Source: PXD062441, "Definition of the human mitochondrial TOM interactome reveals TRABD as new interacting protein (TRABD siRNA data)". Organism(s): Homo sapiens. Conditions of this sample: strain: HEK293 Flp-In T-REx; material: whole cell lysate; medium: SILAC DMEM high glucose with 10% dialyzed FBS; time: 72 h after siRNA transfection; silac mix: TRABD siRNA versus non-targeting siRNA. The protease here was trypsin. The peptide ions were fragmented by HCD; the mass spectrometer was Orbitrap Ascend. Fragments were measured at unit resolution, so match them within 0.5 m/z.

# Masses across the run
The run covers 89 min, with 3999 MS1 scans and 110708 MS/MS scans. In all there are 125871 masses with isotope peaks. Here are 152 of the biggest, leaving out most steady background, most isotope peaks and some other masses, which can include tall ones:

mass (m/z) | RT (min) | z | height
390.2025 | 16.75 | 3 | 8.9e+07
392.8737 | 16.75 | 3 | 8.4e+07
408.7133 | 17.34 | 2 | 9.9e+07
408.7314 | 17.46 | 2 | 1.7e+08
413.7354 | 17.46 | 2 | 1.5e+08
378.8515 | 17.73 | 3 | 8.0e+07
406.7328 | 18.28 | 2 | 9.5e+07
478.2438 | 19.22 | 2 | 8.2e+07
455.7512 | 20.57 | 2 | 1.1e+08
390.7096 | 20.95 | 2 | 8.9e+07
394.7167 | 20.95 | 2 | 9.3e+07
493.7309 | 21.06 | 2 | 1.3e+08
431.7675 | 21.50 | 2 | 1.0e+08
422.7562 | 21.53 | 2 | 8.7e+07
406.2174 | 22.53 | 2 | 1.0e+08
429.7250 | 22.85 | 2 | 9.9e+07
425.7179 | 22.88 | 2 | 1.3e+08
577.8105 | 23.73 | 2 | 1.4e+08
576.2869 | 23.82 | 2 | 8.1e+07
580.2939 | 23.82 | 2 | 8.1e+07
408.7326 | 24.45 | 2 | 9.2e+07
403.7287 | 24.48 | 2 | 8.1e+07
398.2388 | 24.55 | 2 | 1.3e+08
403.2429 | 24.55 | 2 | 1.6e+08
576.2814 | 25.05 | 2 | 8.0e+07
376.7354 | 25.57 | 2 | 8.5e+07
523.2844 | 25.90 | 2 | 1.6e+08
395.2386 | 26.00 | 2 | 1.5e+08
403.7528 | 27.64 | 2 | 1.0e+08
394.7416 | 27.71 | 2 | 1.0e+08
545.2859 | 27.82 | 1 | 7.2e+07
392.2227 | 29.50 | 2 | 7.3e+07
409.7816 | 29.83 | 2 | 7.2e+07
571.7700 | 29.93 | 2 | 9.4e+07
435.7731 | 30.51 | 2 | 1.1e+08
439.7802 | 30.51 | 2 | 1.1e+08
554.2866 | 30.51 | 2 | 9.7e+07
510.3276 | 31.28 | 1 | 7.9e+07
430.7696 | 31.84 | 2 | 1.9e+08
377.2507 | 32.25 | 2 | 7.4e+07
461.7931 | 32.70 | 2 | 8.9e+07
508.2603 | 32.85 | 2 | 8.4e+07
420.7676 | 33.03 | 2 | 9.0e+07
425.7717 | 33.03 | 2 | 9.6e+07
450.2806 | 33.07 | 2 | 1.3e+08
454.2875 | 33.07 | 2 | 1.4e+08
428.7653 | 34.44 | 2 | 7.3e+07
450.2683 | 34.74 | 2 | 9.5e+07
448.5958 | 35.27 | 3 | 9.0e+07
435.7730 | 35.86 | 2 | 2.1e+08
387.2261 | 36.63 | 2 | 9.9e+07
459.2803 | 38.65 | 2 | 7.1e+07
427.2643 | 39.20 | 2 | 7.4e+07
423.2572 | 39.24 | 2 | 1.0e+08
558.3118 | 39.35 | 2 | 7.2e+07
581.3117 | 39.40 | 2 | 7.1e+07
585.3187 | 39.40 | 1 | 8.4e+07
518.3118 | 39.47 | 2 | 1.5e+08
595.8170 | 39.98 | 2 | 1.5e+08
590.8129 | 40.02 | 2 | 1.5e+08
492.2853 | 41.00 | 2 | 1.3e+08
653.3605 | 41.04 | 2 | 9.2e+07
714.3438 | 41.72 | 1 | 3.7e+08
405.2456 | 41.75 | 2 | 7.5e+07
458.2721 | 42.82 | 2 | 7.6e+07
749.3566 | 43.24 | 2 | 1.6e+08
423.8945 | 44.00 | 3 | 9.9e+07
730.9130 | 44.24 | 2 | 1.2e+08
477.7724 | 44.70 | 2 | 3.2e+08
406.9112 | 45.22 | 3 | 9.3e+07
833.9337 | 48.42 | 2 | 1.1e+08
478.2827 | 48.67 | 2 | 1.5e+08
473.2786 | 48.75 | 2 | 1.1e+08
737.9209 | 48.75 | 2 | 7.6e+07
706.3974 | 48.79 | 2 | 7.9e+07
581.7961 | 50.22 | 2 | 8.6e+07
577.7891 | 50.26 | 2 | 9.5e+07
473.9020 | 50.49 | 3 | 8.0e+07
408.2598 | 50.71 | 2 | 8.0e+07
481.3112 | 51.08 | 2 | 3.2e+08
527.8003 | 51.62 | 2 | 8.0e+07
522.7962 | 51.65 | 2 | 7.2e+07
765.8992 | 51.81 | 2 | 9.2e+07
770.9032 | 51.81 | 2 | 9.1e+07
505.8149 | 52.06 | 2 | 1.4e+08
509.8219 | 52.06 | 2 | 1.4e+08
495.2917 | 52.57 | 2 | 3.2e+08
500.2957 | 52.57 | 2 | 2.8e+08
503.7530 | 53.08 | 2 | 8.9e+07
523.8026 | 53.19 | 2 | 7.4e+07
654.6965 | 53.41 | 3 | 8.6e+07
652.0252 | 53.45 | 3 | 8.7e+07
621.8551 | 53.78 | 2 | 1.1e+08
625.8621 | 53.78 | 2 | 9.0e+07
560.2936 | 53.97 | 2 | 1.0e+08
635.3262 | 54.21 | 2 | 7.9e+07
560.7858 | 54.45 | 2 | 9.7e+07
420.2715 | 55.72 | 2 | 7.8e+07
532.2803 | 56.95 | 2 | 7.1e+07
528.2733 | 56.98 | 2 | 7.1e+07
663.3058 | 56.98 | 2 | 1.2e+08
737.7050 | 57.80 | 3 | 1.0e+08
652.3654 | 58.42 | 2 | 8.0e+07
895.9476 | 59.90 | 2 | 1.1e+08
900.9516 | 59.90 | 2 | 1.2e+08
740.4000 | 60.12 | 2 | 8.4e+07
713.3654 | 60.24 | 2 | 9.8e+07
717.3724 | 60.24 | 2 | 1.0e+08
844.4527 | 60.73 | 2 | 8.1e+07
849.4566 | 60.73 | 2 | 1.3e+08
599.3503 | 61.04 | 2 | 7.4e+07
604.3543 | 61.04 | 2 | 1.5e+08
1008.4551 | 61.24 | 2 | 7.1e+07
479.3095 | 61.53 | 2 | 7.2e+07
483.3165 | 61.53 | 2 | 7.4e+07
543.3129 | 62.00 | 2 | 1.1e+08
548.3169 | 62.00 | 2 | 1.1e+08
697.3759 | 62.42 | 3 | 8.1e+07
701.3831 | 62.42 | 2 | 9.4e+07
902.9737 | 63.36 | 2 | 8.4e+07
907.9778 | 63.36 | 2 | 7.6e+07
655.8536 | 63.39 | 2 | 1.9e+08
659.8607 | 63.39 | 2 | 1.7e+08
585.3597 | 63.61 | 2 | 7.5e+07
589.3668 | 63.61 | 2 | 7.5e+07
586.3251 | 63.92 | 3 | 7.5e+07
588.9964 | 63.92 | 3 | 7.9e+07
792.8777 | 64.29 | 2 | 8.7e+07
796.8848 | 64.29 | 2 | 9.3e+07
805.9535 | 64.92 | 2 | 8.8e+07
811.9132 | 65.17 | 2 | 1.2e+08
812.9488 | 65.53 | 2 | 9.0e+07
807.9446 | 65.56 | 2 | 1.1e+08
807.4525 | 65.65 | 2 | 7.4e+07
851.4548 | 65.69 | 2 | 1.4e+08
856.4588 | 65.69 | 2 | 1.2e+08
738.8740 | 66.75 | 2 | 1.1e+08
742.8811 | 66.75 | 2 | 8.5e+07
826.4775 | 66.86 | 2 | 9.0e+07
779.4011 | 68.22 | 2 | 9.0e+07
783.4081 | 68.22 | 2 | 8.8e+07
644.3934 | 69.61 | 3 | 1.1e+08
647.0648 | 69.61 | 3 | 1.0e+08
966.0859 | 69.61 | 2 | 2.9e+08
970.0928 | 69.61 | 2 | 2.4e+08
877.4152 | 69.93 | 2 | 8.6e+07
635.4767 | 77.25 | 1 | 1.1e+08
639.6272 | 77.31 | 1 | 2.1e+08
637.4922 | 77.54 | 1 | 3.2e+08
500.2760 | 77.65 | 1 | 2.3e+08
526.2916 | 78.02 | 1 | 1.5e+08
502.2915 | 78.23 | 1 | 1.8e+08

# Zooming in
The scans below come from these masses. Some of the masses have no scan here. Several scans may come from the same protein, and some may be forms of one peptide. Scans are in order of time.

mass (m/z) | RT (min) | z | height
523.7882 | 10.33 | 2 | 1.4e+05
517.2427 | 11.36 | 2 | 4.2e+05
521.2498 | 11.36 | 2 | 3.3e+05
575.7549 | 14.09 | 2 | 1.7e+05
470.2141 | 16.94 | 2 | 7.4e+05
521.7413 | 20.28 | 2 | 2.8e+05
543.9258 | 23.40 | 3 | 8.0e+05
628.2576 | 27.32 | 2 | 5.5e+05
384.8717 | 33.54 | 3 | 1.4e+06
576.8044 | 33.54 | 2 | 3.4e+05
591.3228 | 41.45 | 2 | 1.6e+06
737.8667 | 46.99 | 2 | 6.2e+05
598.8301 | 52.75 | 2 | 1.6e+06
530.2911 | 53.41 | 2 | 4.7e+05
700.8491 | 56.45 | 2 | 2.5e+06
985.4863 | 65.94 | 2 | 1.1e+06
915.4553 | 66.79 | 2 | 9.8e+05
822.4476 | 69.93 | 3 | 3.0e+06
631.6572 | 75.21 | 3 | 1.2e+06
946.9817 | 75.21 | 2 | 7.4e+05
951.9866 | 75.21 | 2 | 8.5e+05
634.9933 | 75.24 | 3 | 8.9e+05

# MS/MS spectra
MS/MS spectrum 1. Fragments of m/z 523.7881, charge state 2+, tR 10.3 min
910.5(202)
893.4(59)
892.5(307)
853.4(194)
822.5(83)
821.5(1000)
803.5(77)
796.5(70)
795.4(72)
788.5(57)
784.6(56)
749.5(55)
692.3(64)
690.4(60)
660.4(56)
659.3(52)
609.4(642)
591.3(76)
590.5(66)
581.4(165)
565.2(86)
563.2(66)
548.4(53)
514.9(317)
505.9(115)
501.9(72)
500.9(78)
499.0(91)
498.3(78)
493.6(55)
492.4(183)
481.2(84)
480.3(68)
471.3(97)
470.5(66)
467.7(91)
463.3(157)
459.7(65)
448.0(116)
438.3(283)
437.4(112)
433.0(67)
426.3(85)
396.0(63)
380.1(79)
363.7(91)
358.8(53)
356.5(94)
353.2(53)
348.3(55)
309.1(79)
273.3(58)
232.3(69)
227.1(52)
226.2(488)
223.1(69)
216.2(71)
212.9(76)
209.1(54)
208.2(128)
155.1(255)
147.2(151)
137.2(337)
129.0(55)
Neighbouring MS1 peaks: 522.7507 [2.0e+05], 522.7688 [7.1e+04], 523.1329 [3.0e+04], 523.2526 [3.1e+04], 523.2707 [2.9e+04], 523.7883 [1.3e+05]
Assigned peaks: y1-H2O = 137.2 | y1 = 155.1 | y2-H2O = 208.2 | y2 = 226.2 | b3 = 309.1 | b4 = 380.1 | y4 = 438.3 | b5-H2O = 463.3 | b5 = 481.2 | precursor-H2O++ = 514.9 | y5-H2O = 548.4 | a6 = 581.4 | b6-H2O = 591.3 | b6 = 609.4 | b8-H2O = 803.5 | b8 = 821.5 | b8 iso1 = 822.5 | b9 = 892.5 | b9 iso1 = 893.4
Likeliest peptide: R(+10.01)AAATQPDAK(+8.01)
Confidence: firm
Also possible: nothing close

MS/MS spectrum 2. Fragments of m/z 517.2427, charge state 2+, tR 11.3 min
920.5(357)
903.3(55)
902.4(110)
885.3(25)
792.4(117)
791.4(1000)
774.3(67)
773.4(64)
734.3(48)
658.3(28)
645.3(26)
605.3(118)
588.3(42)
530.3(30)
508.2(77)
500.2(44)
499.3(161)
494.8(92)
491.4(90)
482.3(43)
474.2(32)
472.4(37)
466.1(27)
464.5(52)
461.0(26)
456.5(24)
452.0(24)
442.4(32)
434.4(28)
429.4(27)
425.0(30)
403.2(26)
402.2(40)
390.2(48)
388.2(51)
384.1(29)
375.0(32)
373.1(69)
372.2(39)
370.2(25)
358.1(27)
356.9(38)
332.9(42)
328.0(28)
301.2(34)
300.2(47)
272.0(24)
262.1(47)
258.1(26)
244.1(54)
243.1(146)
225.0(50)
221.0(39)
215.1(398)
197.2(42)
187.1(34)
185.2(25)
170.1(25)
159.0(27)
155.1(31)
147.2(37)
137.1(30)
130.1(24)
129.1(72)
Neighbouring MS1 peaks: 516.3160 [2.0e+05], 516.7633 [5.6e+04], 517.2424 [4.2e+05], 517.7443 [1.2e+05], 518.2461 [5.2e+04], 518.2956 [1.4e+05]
Assigned peaks: y1-H2O = 129.1 | y1 = 147.2 | a2 = 215.1 | b2-H2O = 225.0 | b2 = 243.1 | y2 = 262.1 | b3 = 300.2 | y3-H2O = 372.2 | y3-NH3 = 373.1 | y3 = 390.2 | y4-NH3 = 474.2 | y4 = 491.4 | y5-NH3 = 588.3 | y5 = 605.3 | y6 = 734.3 | y7-H2O = 773.4 | y7-NH3 = 774.3 | y7 = 791.4 | y7 iso1 = 792.4 | y8-H2O = 902.4 | y8 = 920.5
Likeliest peptide: LEGENTQDK
Confidence: firm
Also possible: nothing close

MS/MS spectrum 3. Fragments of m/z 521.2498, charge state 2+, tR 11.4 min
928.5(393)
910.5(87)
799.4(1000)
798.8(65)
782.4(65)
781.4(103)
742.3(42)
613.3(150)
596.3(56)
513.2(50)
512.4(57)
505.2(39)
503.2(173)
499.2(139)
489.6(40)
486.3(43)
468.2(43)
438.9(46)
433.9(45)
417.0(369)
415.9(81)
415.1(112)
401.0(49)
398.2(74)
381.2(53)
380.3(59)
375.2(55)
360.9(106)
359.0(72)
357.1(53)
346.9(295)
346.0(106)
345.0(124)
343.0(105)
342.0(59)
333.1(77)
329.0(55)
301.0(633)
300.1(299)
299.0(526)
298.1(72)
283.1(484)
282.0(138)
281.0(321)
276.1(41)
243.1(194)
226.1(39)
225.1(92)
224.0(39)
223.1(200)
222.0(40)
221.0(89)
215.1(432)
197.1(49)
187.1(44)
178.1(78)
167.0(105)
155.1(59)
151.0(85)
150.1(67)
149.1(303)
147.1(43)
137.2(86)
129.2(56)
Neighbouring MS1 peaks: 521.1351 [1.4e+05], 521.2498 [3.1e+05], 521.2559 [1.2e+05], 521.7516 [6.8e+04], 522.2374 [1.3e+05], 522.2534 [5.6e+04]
Against scan 2, this peptide measures about 8.01 Da heavier. Recurring here: that scan's b2. Shifted by that mass: that scan's y1 to 155.1, y3 to 398.2, y4 to 499.2, y5 to 613.3, y6 to 742.3.
Assigned peaks: y1-H2O = 137.2 | y1 = 155.1 | a2 = 215.1 | b2-H2O = 225.1 | b2 = 243.1 | y3-H2O = 380.3 | y3 = 398.2 | y4 = 499.2 | precursor-H2O++ = 512.4 | y5-NH3 = 596.3 | y5 = 613.3 | y6 = 742.3 | y7-H2O = 781.4 | y7 = 799.4 | y8 = 928.5
Likeliest peptide: LEGENTQDK(+8.01)
Confidence: firm
Also possible: nothing close

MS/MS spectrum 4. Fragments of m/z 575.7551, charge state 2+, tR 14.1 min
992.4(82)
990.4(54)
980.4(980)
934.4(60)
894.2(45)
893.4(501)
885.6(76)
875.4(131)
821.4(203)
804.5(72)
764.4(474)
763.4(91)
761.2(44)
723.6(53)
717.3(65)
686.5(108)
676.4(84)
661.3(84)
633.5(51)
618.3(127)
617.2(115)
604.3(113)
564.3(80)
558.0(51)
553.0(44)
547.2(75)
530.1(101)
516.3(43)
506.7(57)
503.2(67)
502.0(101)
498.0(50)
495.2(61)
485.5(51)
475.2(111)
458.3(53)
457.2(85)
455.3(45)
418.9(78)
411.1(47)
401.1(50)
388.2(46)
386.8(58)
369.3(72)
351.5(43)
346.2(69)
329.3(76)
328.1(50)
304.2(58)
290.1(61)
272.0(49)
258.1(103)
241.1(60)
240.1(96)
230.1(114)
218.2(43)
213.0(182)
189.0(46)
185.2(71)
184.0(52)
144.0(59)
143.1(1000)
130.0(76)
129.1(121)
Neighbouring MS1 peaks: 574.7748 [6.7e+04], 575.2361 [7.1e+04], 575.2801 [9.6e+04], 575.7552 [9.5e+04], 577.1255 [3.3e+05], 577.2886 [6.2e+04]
Assigned peaks: y1-H2O = 129.1 | a1 = 143.1 | y2 = 218.2 | a2 = 230.1 | b2-H2O = 240.1 | b2 = 258.1 | y3-NH3 = 329.3 | y3 = 346.2 | b3-H2O = 369.3 | y4-H2O = 457.2 | y4 = 475.2 | b4 = 547.2 | y5 = 604.3 | b5 = 676.4 | y6 = 764.4 | y7-H2O = 875.4 | y7 = 893.4 | y7 iso1 = 894.2 | y8 = 980.4
Likeliest peptide: (+57.02)-LSEC(+57.02)EEQAK
Confidence: good
Also possible: nothing close

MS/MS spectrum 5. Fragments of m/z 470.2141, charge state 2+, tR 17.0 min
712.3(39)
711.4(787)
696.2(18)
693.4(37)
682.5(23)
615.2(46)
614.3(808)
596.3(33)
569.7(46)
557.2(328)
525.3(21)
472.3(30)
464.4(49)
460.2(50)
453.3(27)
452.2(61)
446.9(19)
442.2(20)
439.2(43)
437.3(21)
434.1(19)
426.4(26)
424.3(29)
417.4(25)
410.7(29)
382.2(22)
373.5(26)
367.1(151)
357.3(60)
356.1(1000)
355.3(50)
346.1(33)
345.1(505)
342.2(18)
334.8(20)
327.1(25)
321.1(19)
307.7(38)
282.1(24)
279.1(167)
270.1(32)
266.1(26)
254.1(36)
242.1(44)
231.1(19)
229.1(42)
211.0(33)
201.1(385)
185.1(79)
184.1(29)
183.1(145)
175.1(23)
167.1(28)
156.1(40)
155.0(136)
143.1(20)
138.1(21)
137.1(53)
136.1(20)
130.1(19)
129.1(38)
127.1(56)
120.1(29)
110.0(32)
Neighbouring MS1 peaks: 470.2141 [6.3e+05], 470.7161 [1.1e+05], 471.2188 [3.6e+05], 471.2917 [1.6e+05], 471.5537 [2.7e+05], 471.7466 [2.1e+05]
Assigned peaks: y1 = 185.1 | a2 = 201.1 | b2-H2O = 211.0 | b2 = 229.1 | y4++ = 279.1 | y2 = 345.1 | y6++ = 356.1 | a5 = 452.2 | y3 = 460.2 | y4 = 557.2 | y5-H2O = 596.3 | y5 = 614.3 | y5 iso1 = 615.2 | y6-H2O = 693.4 | y6 = 711.4 | y6 iso1 = 712.3
Likeliest peptide: EVPGPDC(+57.02)R(+10.01)
Confidence: firm
Also possible: nothing close

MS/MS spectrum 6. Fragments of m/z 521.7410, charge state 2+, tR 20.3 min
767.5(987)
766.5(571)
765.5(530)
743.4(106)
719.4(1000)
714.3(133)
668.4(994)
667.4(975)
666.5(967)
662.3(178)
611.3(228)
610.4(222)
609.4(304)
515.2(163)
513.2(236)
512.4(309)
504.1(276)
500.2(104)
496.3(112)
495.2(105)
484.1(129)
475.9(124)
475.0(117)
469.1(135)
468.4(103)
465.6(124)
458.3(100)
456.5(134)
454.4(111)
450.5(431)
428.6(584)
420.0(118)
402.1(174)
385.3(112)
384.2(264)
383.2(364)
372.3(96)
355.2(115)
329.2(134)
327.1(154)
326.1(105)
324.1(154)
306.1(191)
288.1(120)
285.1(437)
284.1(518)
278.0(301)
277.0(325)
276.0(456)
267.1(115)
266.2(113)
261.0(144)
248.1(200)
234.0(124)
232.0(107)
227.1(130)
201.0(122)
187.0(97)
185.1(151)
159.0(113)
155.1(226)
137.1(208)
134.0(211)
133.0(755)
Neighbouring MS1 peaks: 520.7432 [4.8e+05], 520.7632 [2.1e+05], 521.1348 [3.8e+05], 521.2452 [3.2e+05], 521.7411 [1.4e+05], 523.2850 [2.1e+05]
Assigned peaks: a2 = 159.0 | y1 = 185.1 | b2 = 187.0 | b3-H2O = 306.1 | b3 = 324.1 | y2-H2O = 327.1 | y3 = 402.1 | y7++ = 428.6 | y4 = 515.2 | y5 = 662.3 | y6 = 719.4
Likeliest peptide: GEHGFIGC(+57.02)R(+10.01)
Confidence: firm
Also possible: nothing close

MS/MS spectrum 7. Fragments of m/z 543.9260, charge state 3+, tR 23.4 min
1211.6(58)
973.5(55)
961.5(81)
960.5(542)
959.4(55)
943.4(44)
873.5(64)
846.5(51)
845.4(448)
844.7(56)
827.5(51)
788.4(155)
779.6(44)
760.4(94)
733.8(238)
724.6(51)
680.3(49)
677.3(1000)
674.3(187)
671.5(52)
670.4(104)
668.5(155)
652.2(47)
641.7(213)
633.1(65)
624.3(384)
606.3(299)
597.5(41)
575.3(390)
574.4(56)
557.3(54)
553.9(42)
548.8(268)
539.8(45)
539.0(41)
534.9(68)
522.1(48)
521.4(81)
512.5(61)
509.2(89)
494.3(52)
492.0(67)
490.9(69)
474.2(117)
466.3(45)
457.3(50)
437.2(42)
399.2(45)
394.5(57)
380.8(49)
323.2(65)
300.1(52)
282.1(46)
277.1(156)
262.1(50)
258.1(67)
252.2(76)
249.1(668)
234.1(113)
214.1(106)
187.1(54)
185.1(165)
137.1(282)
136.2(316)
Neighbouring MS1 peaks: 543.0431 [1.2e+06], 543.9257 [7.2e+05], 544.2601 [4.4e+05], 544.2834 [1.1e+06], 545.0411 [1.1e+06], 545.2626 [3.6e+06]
Assigned peaks: imm(Y) = 136.2 | y1 = 185.1 | a2 = 249.1 | b2 = 277.1 | y3-NH3 = 457.3 | y3 = 474.2 | y9-H2O++ = 539.8 | y9++ = 548.8 | y4-H2O = 557.3 | y4 = 575.3 | y10++ = 606.3 | y11++ = 641.7 | y12-H2O++ = 668.5 | b6 = 670.4 | b6 iso1 = 671.5 | y5 = 674.3 | y12++ = 677.3 | y13++ = 733.8 | y6 = 788.4 | y7 = 845.4 | y7 iso1 = 846.5 | y8 = 960.5 | y8 iso1 = 961.5 | y10 = 1211.6
Likeliest peptide: YLAADK(+8.01)DGNVTC(+57.02)ER(+10.01)
Confidence: firm
Also possible: nothing close

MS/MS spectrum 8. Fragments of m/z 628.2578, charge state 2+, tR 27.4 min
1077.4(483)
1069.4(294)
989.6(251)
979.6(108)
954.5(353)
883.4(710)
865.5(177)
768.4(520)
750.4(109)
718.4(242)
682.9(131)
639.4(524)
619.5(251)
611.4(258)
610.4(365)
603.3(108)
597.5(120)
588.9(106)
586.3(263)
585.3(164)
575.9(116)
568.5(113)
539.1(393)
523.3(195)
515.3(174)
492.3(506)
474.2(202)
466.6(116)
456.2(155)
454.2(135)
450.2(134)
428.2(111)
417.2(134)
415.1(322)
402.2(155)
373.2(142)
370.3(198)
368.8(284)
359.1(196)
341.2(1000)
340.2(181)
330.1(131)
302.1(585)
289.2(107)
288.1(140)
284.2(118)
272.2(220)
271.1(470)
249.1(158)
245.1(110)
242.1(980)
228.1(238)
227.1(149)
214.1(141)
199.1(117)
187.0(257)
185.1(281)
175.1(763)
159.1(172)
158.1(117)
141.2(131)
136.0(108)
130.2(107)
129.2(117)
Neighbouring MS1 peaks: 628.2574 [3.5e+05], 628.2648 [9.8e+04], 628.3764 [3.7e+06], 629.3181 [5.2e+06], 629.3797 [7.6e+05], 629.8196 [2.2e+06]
Assigned peaks: imm(Y) = 136.0 | a2 = 159.1 | y1 = 185.1 | b2 = 187.0 | y2 = 272.2 | b3-H2O = 284.2 | b3 = 302.1 | b4 = 373.2 | y4 = 492.3 | precursor-H2O++ = 619.5 | y5 = 639.4 | y6-H2O = 750.4 | y6 = 768.4 | y7 = 883.4 | y8 = 954.5 | y9 = 1069.4
Likeliest peptide: ADDADEFGYSR(+10.01)
Confidence: firm
Also possible: nothing close

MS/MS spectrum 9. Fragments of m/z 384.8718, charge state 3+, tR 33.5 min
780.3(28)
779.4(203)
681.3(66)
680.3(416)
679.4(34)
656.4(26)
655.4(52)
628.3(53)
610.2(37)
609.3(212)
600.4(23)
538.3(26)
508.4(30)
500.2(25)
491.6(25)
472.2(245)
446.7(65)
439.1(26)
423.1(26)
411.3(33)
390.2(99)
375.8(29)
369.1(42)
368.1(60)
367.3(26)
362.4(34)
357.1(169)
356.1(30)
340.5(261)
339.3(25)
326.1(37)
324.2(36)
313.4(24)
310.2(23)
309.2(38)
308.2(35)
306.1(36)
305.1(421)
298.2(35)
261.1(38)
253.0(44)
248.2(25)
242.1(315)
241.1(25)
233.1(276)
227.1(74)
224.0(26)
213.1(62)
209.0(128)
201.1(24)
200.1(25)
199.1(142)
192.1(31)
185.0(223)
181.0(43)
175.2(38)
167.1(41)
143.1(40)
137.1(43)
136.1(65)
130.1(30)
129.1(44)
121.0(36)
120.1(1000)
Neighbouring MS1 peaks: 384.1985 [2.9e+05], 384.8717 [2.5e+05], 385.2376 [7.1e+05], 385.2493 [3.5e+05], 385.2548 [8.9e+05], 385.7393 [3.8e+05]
Assigned peaks: imm(F) = 120.1 | y1-H2O = 167.1 | y1 = 185.0 | a2 = 233.1 | y2 = 242.1 | b2 = 261.1 | y5++ = 305.1 | y6++ = 340.5 | y3 = 357.1 | y7++ = 390.2 | y8++ = 446.7 | y4 = 472.2 | y5 = 609.3 | y5 iso1 = 610.2 | y6 = 680.3 | y7 = 779.4 | y7 iso1 = 780.3
Likeliest peptide: FLIVAHDDGR(+10.01)
Confidence: firm
Also possible: nothing close

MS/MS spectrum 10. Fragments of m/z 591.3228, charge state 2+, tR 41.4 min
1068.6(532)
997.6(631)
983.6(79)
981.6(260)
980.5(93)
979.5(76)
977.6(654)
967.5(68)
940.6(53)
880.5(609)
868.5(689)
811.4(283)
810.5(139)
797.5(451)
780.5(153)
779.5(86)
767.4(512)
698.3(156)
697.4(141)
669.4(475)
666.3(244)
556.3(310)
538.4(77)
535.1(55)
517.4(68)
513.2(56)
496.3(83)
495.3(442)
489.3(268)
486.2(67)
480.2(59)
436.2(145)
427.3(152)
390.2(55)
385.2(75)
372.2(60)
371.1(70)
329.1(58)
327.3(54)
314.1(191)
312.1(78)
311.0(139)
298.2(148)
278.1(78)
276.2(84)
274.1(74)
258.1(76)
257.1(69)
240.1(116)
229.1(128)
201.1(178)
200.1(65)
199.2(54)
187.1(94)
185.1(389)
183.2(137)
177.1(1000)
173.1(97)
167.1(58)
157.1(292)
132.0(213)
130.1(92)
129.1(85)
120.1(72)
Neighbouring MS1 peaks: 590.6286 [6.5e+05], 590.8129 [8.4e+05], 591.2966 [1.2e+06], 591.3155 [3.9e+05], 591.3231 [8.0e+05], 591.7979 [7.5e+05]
Assigned peaks: a2 = 157.1 | y1 or b2 = 185.1 | y2 = 298.2 | b3 = 314.1 | b4 = 385.2 | y3 = 427.3 | b5-H2O = 495.3 | b5 = 513.2 | y4-H2O = 538.4 | y4 = 556.3 | y5 = 669.4 | y6-H2O = 779.5 | y6-NH3 = 780.5 | y6 = 797.5 | y7 = 868.5 | b9-NH3 or y8-NH3 = 980.5 | y8 = 997.6 | y9 = 1068.6
Likeliest peptide: LAEAQIEELR(+10.01)
Confidence: firm
Also possible: nothing close

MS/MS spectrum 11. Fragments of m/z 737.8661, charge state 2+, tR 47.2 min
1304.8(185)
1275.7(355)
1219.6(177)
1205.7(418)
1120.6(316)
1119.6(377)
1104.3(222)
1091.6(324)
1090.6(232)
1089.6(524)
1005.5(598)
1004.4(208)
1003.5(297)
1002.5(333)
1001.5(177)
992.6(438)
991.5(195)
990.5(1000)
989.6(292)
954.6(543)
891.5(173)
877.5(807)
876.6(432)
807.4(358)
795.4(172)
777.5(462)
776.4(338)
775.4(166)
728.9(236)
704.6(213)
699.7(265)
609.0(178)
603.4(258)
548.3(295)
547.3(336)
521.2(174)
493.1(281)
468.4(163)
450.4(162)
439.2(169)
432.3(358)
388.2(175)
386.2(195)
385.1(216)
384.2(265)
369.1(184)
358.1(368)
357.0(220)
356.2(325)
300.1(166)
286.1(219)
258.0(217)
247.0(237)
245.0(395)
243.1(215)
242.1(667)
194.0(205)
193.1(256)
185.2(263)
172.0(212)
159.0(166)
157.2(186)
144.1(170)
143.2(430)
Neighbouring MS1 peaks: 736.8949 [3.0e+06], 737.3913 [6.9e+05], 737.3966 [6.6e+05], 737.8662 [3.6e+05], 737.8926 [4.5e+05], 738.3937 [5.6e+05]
Assigned peaks: y1-H2O = 157.2 | imm(W) = 159.0 | a2 = 172.0 | a3 = 358.1 | b3-NH3 = 369.1 | y4 = 432.3 | y9++ = 439.2 | y5 = 547.3 | precursor-H2O++ = 728.9 | y8 = 776.4 | b8-H2O = 795.4 | y9 = 877.5 | y10 = 990.5 | y10 iso1 = 991.5 | y11 = 1089.6 | y11 iso1 = 1090.6 | y12 = 1275.7
Likeliest peptide: QAWVITGGDDSGIR
Confidence: firm
Also possible: nothing close

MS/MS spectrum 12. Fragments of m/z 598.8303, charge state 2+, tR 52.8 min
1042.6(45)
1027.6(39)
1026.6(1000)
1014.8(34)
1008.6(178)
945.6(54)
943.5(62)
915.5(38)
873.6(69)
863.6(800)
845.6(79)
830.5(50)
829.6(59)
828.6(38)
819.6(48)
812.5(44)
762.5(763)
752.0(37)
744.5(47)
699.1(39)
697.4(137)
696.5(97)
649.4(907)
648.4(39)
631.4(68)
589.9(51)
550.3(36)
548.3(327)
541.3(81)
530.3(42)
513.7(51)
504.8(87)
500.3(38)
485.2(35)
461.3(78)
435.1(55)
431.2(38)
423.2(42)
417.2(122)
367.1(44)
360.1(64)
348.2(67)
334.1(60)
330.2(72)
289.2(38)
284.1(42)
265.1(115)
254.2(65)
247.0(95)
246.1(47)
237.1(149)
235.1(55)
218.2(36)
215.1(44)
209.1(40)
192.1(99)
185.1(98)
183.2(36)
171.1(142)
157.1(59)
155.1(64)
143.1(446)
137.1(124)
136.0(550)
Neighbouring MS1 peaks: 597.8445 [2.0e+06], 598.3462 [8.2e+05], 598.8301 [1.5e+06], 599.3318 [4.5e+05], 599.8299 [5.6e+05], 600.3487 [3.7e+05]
Assigned peaks: imm(Y) = 136.0 | a2 = 143.1 | b2 = 171.1 | y1 = 185.1 | y2-H2O = 330.2 | b3 = 334.1 | y2 = 348.2 | b4-H2O = 417.2 | y3 = 461.3 | y8-H2O++ = 504.8 | y4 or b5 = 548.3 | precursor-H2O++ = 589.9 | y5 = 649.4 | y6-H2O = 744.5 | y6 = 762.5 | y7-H2O = 845.6 | y7 = 863.6 | y8-H2O = 1008.6 | y8 = 1026.6 | y8 iso1 = 1027.6
Likeliest peptide: AVYTLTSLYR(+10.01)
Confidence: firm
Also possible: nothing close

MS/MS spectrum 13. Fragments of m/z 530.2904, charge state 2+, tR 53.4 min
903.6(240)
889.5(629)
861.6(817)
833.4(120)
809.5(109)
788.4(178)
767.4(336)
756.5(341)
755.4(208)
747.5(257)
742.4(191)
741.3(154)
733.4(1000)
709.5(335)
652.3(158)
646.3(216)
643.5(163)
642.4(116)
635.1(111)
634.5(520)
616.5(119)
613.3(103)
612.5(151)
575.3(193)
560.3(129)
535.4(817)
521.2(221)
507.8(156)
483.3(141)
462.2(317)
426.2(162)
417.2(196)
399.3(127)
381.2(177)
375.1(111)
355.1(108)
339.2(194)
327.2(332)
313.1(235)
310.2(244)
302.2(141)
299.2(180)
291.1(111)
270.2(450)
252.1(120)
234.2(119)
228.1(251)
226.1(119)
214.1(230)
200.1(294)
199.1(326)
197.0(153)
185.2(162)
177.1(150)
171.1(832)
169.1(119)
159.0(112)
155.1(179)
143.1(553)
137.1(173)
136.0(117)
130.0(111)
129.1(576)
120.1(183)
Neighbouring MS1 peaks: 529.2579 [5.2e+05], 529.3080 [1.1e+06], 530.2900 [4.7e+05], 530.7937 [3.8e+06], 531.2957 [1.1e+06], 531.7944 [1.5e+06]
Assigned peaks: imm(F) = 120.1 | y1-H2O = 137.1 | a2 = 143.1 | y1 = 155.1 | b2 = 171.1 | b3 = 228.1 | a4 = 299.2 | y2 = 302.2 | b4 = 327.2 | y3 = 462.2 | precursor-H2O++ = 521.2 | y4 = 575.3 | y5 = 646.3 | y6 = 733.4 | y8 = 889.5
Likeliest peptide: GLGVSALC(+57.02)FK(+8.01)
Confidence: firm
Also possible: nothing close

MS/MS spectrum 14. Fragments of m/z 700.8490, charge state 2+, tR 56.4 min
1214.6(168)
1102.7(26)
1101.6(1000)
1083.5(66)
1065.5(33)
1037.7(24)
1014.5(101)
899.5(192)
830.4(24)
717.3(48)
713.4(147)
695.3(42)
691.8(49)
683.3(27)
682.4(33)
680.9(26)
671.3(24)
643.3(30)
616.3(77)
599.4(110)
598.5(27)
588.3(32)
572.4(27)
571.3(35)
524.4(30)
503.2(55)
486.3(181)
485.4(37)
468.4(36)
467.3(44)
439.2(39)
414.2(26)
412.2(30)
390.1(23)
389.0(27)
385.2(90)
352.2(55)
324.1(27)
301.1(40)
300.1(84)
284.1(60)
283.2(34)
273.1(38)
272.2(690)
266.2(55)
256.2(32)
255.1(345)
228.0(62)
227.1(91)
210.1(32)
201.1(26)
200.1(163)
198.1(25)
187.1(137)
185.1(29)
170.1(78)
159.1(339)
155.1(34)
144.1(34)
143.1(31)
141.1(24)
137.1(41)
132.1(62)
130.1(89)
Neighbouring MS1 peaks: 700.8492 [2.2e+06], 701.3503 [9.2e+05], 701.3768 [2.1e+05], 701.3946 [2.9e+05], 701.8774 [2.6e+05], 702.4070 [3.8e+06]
Assigned peaks: y1-H2O = 137.1 | y1 = 155.1 | y2-H2O = 266.2 | a2 = 272.2 | y2 = 284.1 | b2 = 300.1 | y3 = 385.2 | y4 = 486.3 | y5 = 599.4 | precursor-H2O++ = 691.8 | y6 = 713.4 | y7 = 899.5 | y8 = 1014.5 | y9-H2O = 1083.5 | y9 = 1101.6 | y9 iso1 = 1102.7 | y10 = 1214.6
Likeliest peptide: WISDWNLTTEK(+8.01)
Confidence: firm
Also possible: nothing close

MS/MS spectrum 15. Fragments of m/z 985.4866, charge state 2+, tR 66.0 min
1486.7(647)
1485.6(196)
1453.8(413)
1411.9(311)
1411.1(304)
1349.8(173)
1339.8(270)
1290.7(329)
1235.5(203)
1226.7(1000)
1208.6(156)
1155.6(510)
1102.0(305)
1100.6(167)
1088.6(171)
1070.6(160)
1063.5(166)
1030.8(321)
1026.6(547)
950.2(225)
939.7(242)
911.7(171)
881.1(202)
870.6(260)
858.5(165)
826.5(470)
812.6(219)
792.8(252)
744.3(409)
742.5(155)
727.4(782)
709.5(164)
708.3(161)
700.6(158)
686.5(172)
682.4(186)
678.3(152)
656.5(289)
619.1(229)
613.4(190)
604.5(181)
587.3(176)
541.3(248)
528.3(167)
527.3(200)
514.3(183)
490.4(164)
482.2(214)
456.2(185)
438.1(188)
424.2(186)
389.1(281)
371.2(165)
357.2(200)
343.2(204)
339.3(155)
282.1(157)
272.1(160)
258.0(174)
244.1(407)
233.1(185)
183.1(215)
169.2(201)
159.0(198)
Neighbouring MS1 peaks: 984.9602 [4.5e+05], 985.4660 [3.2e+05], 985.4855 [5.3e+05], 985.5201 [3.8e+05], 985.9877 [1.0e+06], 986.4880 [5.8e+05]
Assigned peaks: y3-H2O = 339.3 | y3 = 357.2 | b4-NH3 = 371.2 | y5 = 527.3 | y6 = 656.5 | y7-H2O = 709.5 | y7 = 727.4 | b7 = 744.3 | y8 = 826.5 | y9 = 939.7 | y10 = 1026.6 | y11 = 1155.6 | y12 = 1226.7 | y13 = 1339.8 | y14 = 1453.8
Likeliest peptide: DTNGENIAESLVAEGLATR(+10.01)
Confidence: firm
Also possible: nothing close

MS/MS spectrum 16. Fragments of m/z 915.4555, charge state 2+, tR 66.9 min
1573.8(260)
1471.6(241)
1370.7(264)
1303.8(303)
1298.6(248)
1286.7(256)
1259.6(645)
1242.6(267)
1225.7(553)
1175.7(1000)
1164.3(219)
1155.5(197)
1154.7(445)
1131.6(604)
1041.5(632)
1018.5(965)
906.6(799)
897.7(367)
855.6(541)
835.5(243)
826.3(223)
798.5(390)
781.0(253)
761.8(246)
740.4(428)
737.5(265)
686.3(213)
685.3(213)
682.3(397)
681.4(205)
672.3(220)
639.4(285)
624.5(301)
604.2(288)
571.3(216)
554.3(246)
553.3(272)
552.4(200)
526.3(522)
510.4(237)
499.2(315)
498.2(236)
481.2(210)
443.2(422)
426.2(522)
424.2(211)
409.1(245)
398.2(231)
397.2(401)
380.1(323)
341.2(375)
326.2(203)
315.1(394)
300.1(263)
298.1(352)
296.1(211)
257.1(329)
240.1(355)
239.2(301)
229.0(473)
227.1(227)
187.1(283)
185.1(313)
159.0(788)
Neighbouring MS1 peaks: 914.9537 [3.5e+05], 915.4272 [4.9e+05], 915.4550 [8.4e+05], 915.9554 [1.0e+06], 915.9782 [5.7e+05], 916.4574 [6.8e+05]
Assigned peaks: imm(W) = 159.0 | a2 = 229.0 | b2-H2O = 239.2 | b2-NH3 = 240.1 | b2 = 257.1 | y2 = 341.2 | b3-NH3 = 426.2 | b3 = 443.2 | y4 = 526.3 | b4-H2O = 553.3 | b4 = 571.3 | y5 = 639.4 | b5-H2O = 681.4 | b5-NH3 = 682.3 | y11-H2O++ = 685.3 | y6 = 740.4 | y7 = 855.6 | precursor-H2O++ = 906.6 | y8 = 1018.5 | y9 = 1131.6 | y10-NH3 = 1242.6 | y10 = 1259.6 | b10-H2O = 1286.7 | y11-NH3 = 1370.7 | y12 = 1573.8
Likeliest peptide: QQWQQLYDTLNAWK(+8.01)
Confidence: firm
Also possible: nothing close

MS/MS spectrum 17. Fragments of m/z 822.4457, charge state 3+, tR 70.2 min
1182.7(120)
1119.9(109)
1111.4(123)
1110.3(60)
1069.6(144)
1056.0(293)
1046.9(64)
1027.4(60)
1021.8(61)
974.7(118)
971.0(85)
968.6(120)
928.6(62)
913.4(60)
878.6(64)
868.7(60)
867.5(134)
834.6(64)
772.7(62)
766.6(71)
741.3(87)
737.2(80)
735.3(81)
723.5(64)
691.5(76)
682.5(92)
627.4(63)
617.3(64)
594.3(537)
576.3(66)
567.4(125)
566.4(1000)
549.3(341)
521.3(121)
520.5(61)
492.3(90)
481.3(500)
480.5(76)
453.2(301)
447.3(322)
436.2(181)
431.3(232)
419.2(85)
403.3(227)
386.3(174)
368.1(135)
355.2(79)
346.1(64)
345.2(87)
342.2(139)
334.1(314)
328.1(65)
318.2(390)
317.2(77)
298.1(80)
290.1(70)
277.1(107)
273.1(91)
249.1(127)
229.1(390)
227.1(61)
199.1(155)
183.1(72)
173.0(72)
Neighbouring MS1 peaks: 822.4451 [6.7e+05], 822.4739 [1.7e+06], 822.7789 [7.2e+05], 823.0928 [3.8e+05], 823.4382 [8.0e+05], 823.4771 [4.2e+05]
Assigned peaks: a2 = 199.1 | b2 = 227.1 | b3 = 355.2 | y14+++ = 521.3 | y6 = 682.5 | y8 = 867.5 | y9 = 968.6 | b18++ = 971.0 | y18++ = 974.7 | y19++ = 1056.0 | y10 = 1069.6 | y11 = 1182.7
Likeliest peptide: LLQYSDALEHLLTTGQGVVLER(+10.01)
Confidence: good
Also possible: nothing close

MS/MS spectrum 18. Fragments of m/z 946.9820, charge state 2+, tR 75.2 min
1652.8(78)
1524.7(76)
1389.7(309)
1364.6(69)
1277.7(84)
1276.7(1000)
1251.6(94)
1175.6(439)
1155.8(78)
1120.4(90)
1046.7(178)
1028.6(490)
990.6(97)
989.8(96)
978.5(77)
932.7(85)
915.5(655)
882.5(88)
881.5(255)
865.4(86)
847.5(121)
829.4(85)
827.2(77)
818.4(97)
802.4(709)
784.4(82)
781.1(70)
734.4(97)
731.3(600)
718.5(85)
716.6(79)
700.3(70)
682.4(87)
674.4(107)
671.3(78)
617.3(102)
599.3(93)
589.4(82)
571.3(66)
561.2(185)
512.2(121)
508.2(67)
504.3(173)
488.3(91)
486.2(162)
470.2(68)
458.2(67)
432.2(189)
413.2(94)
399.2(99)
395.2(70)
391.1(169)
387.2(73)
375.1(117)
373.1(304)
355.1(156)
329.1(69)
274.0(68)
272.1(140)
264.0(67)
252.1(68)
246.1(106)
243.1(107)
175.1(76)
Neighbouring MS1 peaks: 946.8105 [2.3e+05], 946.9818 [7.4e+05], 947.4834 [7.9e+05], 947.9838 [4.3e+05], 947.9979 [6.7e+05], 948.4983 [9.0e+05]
Assigned peaks: y1 = 175.1 | y2 = 272.1 | b3-H2O = 373.1 | b3 = 391.1 | y3 = 432.2 | y8++ = 458.2 | b4-H2O = 486.2 | b4 = 504.3 | y4 = 561.2 | a5 = 589.4 | b5-H2O = 599.3 | b5 = 617.3 | y5 = 674.4 | b6-H2O = 700.3 | b6 = 718.5 | y6 = 731.3 | y7-H2O = 784.4 | y7 = 802.4 | b7-H2O = 847.5 | b7 = 865.4 | y8 = 915.5 | b8 = 978.5 | y9 = 1028.6 | y10 = 1175.6 | y11 = 1276.7 | y11 iso1 = 1277.7 | y12 = 1389.7
Likeliest peptide: ETC(+57.02)LITFLLAGIEC(+57.02)PR
Confidence: firm
Also possible: nothing close

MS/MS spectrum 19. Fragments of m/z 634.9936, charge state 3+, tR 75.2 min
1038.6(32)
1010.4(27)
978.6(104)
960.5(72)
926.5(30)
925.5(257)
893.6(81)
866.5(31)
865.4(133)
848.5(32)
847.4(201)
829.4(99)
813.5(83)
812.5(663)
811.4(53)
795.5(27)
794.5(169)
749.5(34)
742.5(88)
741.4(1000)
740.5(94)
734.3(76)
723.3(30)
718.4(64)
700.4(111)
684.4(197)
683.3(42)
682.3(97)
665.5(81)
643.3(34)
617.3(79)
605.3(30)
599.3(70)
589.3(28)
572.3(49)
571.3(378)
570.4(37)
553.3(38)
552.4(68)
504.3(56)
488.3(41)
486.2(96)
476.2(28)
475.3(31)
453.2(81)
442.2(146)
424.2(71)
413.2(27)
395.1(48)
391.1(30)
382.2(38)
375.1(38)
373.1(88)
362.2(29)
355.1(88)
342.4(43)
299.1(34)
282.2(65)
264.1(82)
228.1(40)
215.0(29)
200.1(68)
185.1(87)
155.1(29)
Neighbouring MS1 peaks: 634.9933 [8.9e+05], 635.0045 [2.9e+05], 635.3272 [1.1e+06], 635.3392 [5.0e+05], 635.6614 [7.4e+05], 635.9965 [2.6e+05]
Against scan 18, this peptide measures about 10.01 Da heavier. Recurring here: scan 18's b3, b4, b5, b6, b7 and b8. Shifted by that mass: scan 18's y1 to 185.1, y2 to 282.2, y3 to 442.2, y4 to 571.3, y5 to 684.4.
Assigned peaks: y1 = 185.1 | y2-H2O = 264.1 | y2 = 282.2 | b3-H2O = 373.1 | b3 = 391.1 | y3-H2O = 424.2 | y3 = 442.2 | b4-H2O = 486.2 | b4 = 504.3 | y4 = 571.3 | y4 iso1 = 572.3 | a5 = 589.3 | b5-H2O = 599.3 | b5 = 617.3 | y5 = 684.4 | y12++ or b6-H2O = 700.4 | b6 = 718.4 | y6-H2O = 723.3 | y6 = 741.4 | y6 iso1 = 742.5 | b14++ = 811.4 | y7 = 812.5 | y7 iso1 = 813.5 | b7-H2O = 847.4 | b7-H2O iso1 = 848.5 | b7 = 865.4 | b7 iso1 = 866.5 | y8 = 925.5 | y8 iso1 = 926.5 | b8-H2O = 960.5 | b8 = 978.6 | y9 = 1038.6
Likeliest peptide: ETC(+57.02)LITFLLAGIEC(+57.02)PR(+10.01)
Confidence: firm
Also possible: nothing close

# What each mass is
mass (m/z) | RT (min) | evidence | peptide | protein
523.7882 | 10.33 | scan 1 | R(+10.01)AAATQPDAK(+8.01) | SND1
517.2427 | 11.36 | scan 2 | LEGENTQDK | SND1
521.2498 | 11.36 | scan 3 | LEGENTQDK(+8.01) | SND1
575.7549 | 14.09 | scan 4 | (+57.02)-LSEC(+57.02)EEQAK | SND1
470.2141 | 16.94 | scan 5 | EVPGPDC(+57.02)R(+10.01) | FSCN1
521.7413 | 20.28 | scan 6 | GEHGFIGC(+57.02)R(+10.01) | FSCN1
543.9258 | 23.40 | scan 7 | YLAADK(+8.01)DGNVTC(+57.02)ER(+10.01) | FSCN1
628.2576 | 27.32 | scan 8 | ADDADEFGYSR(+10.01) | SND1
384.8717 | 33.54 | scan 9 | FLIVAHDDGR(+10.01) | FSCN1
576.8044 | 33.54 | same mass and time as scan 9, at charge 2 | FLIVAHDDGR(+10.01) | FSCN1
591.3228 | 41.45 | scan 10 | LAEAQIEELR(+10.01) | DIABLO
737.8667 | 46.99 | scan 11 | QAWVITGGDDSGIR | WDR6
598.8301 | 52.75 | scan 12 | AVYTLTSLYR(+10.01) | DIABLO
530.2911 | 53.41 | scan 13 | GLGVSALC(+57.02)FK(+8.01) | WDR6
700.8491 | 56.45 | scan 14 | WISDWNLTTEK(+8.01) | EIF3M
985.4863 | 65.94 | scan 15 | DTNGENIAESLVAEGLATR(+10.01) | SND1
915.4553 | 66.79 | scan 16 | QQWQQLYDTLNAWK(+8.01) | EIF3M
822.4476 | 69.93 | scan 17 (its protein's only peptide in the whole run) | LLQYSDALEHLLTTGQGVVLER(+10.01) | NDUFA10 (rests on one peptide)
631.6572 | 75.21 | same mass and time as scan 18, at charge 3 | ETC(+57.02)LITFLLAGIEC(+57.02)PR | SND1
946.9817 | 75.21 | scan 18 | ETC(+57.02)LITFLLAGIEC(+57.02)PR | SND1
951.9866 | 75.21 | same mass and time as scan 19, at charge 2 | ETC(+57.02)LITFLLAGIEC(+57.02)PR(+10.01) | SND1
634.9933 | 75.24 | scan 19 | ETC(+57.02)LITFLLAGIEC(+57.02)PR(+10.01) | SND1

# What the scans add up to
- Scans 1, 2, 3, 4, 8, 15, 18 and 19: 6 peptides of Staphylococcal nuclease domain-containing protein 1 (SND1, Q7KZF4). These scans cover residues 62-71, 117-135, 149-157, 378-386, 547-562 and 900-910 of its 910 residues.
- Scans 5, 6, 7 and 9: 4 peptides of Fascin (FSCN1, Q16658). These scans cover residues 69-100 and 390-398 of its 493 residues.
- Scans 10 and 12: 2 peptides of Diablo IAP-binding mitochondrial protein (DIABLO, Q9NR28). These scans cover residues 106-115 and 208-217 of its 239 residues.
- Scans 11 and 13: 2 peptides of tRNA (34-2'-O)-methyltransferase regulator WDR6 (WDR6, Q9NNW5). These scans cover residues 310-323 and 334-343 of its 1121 residues.
- Scans 14 and 16: 2 peptides of Eukaryotic translation initiation factor 3 subunit M (EIF3M, Q7L2H7). These scans cover residues 150-160 and 345-358 of its 374 residues.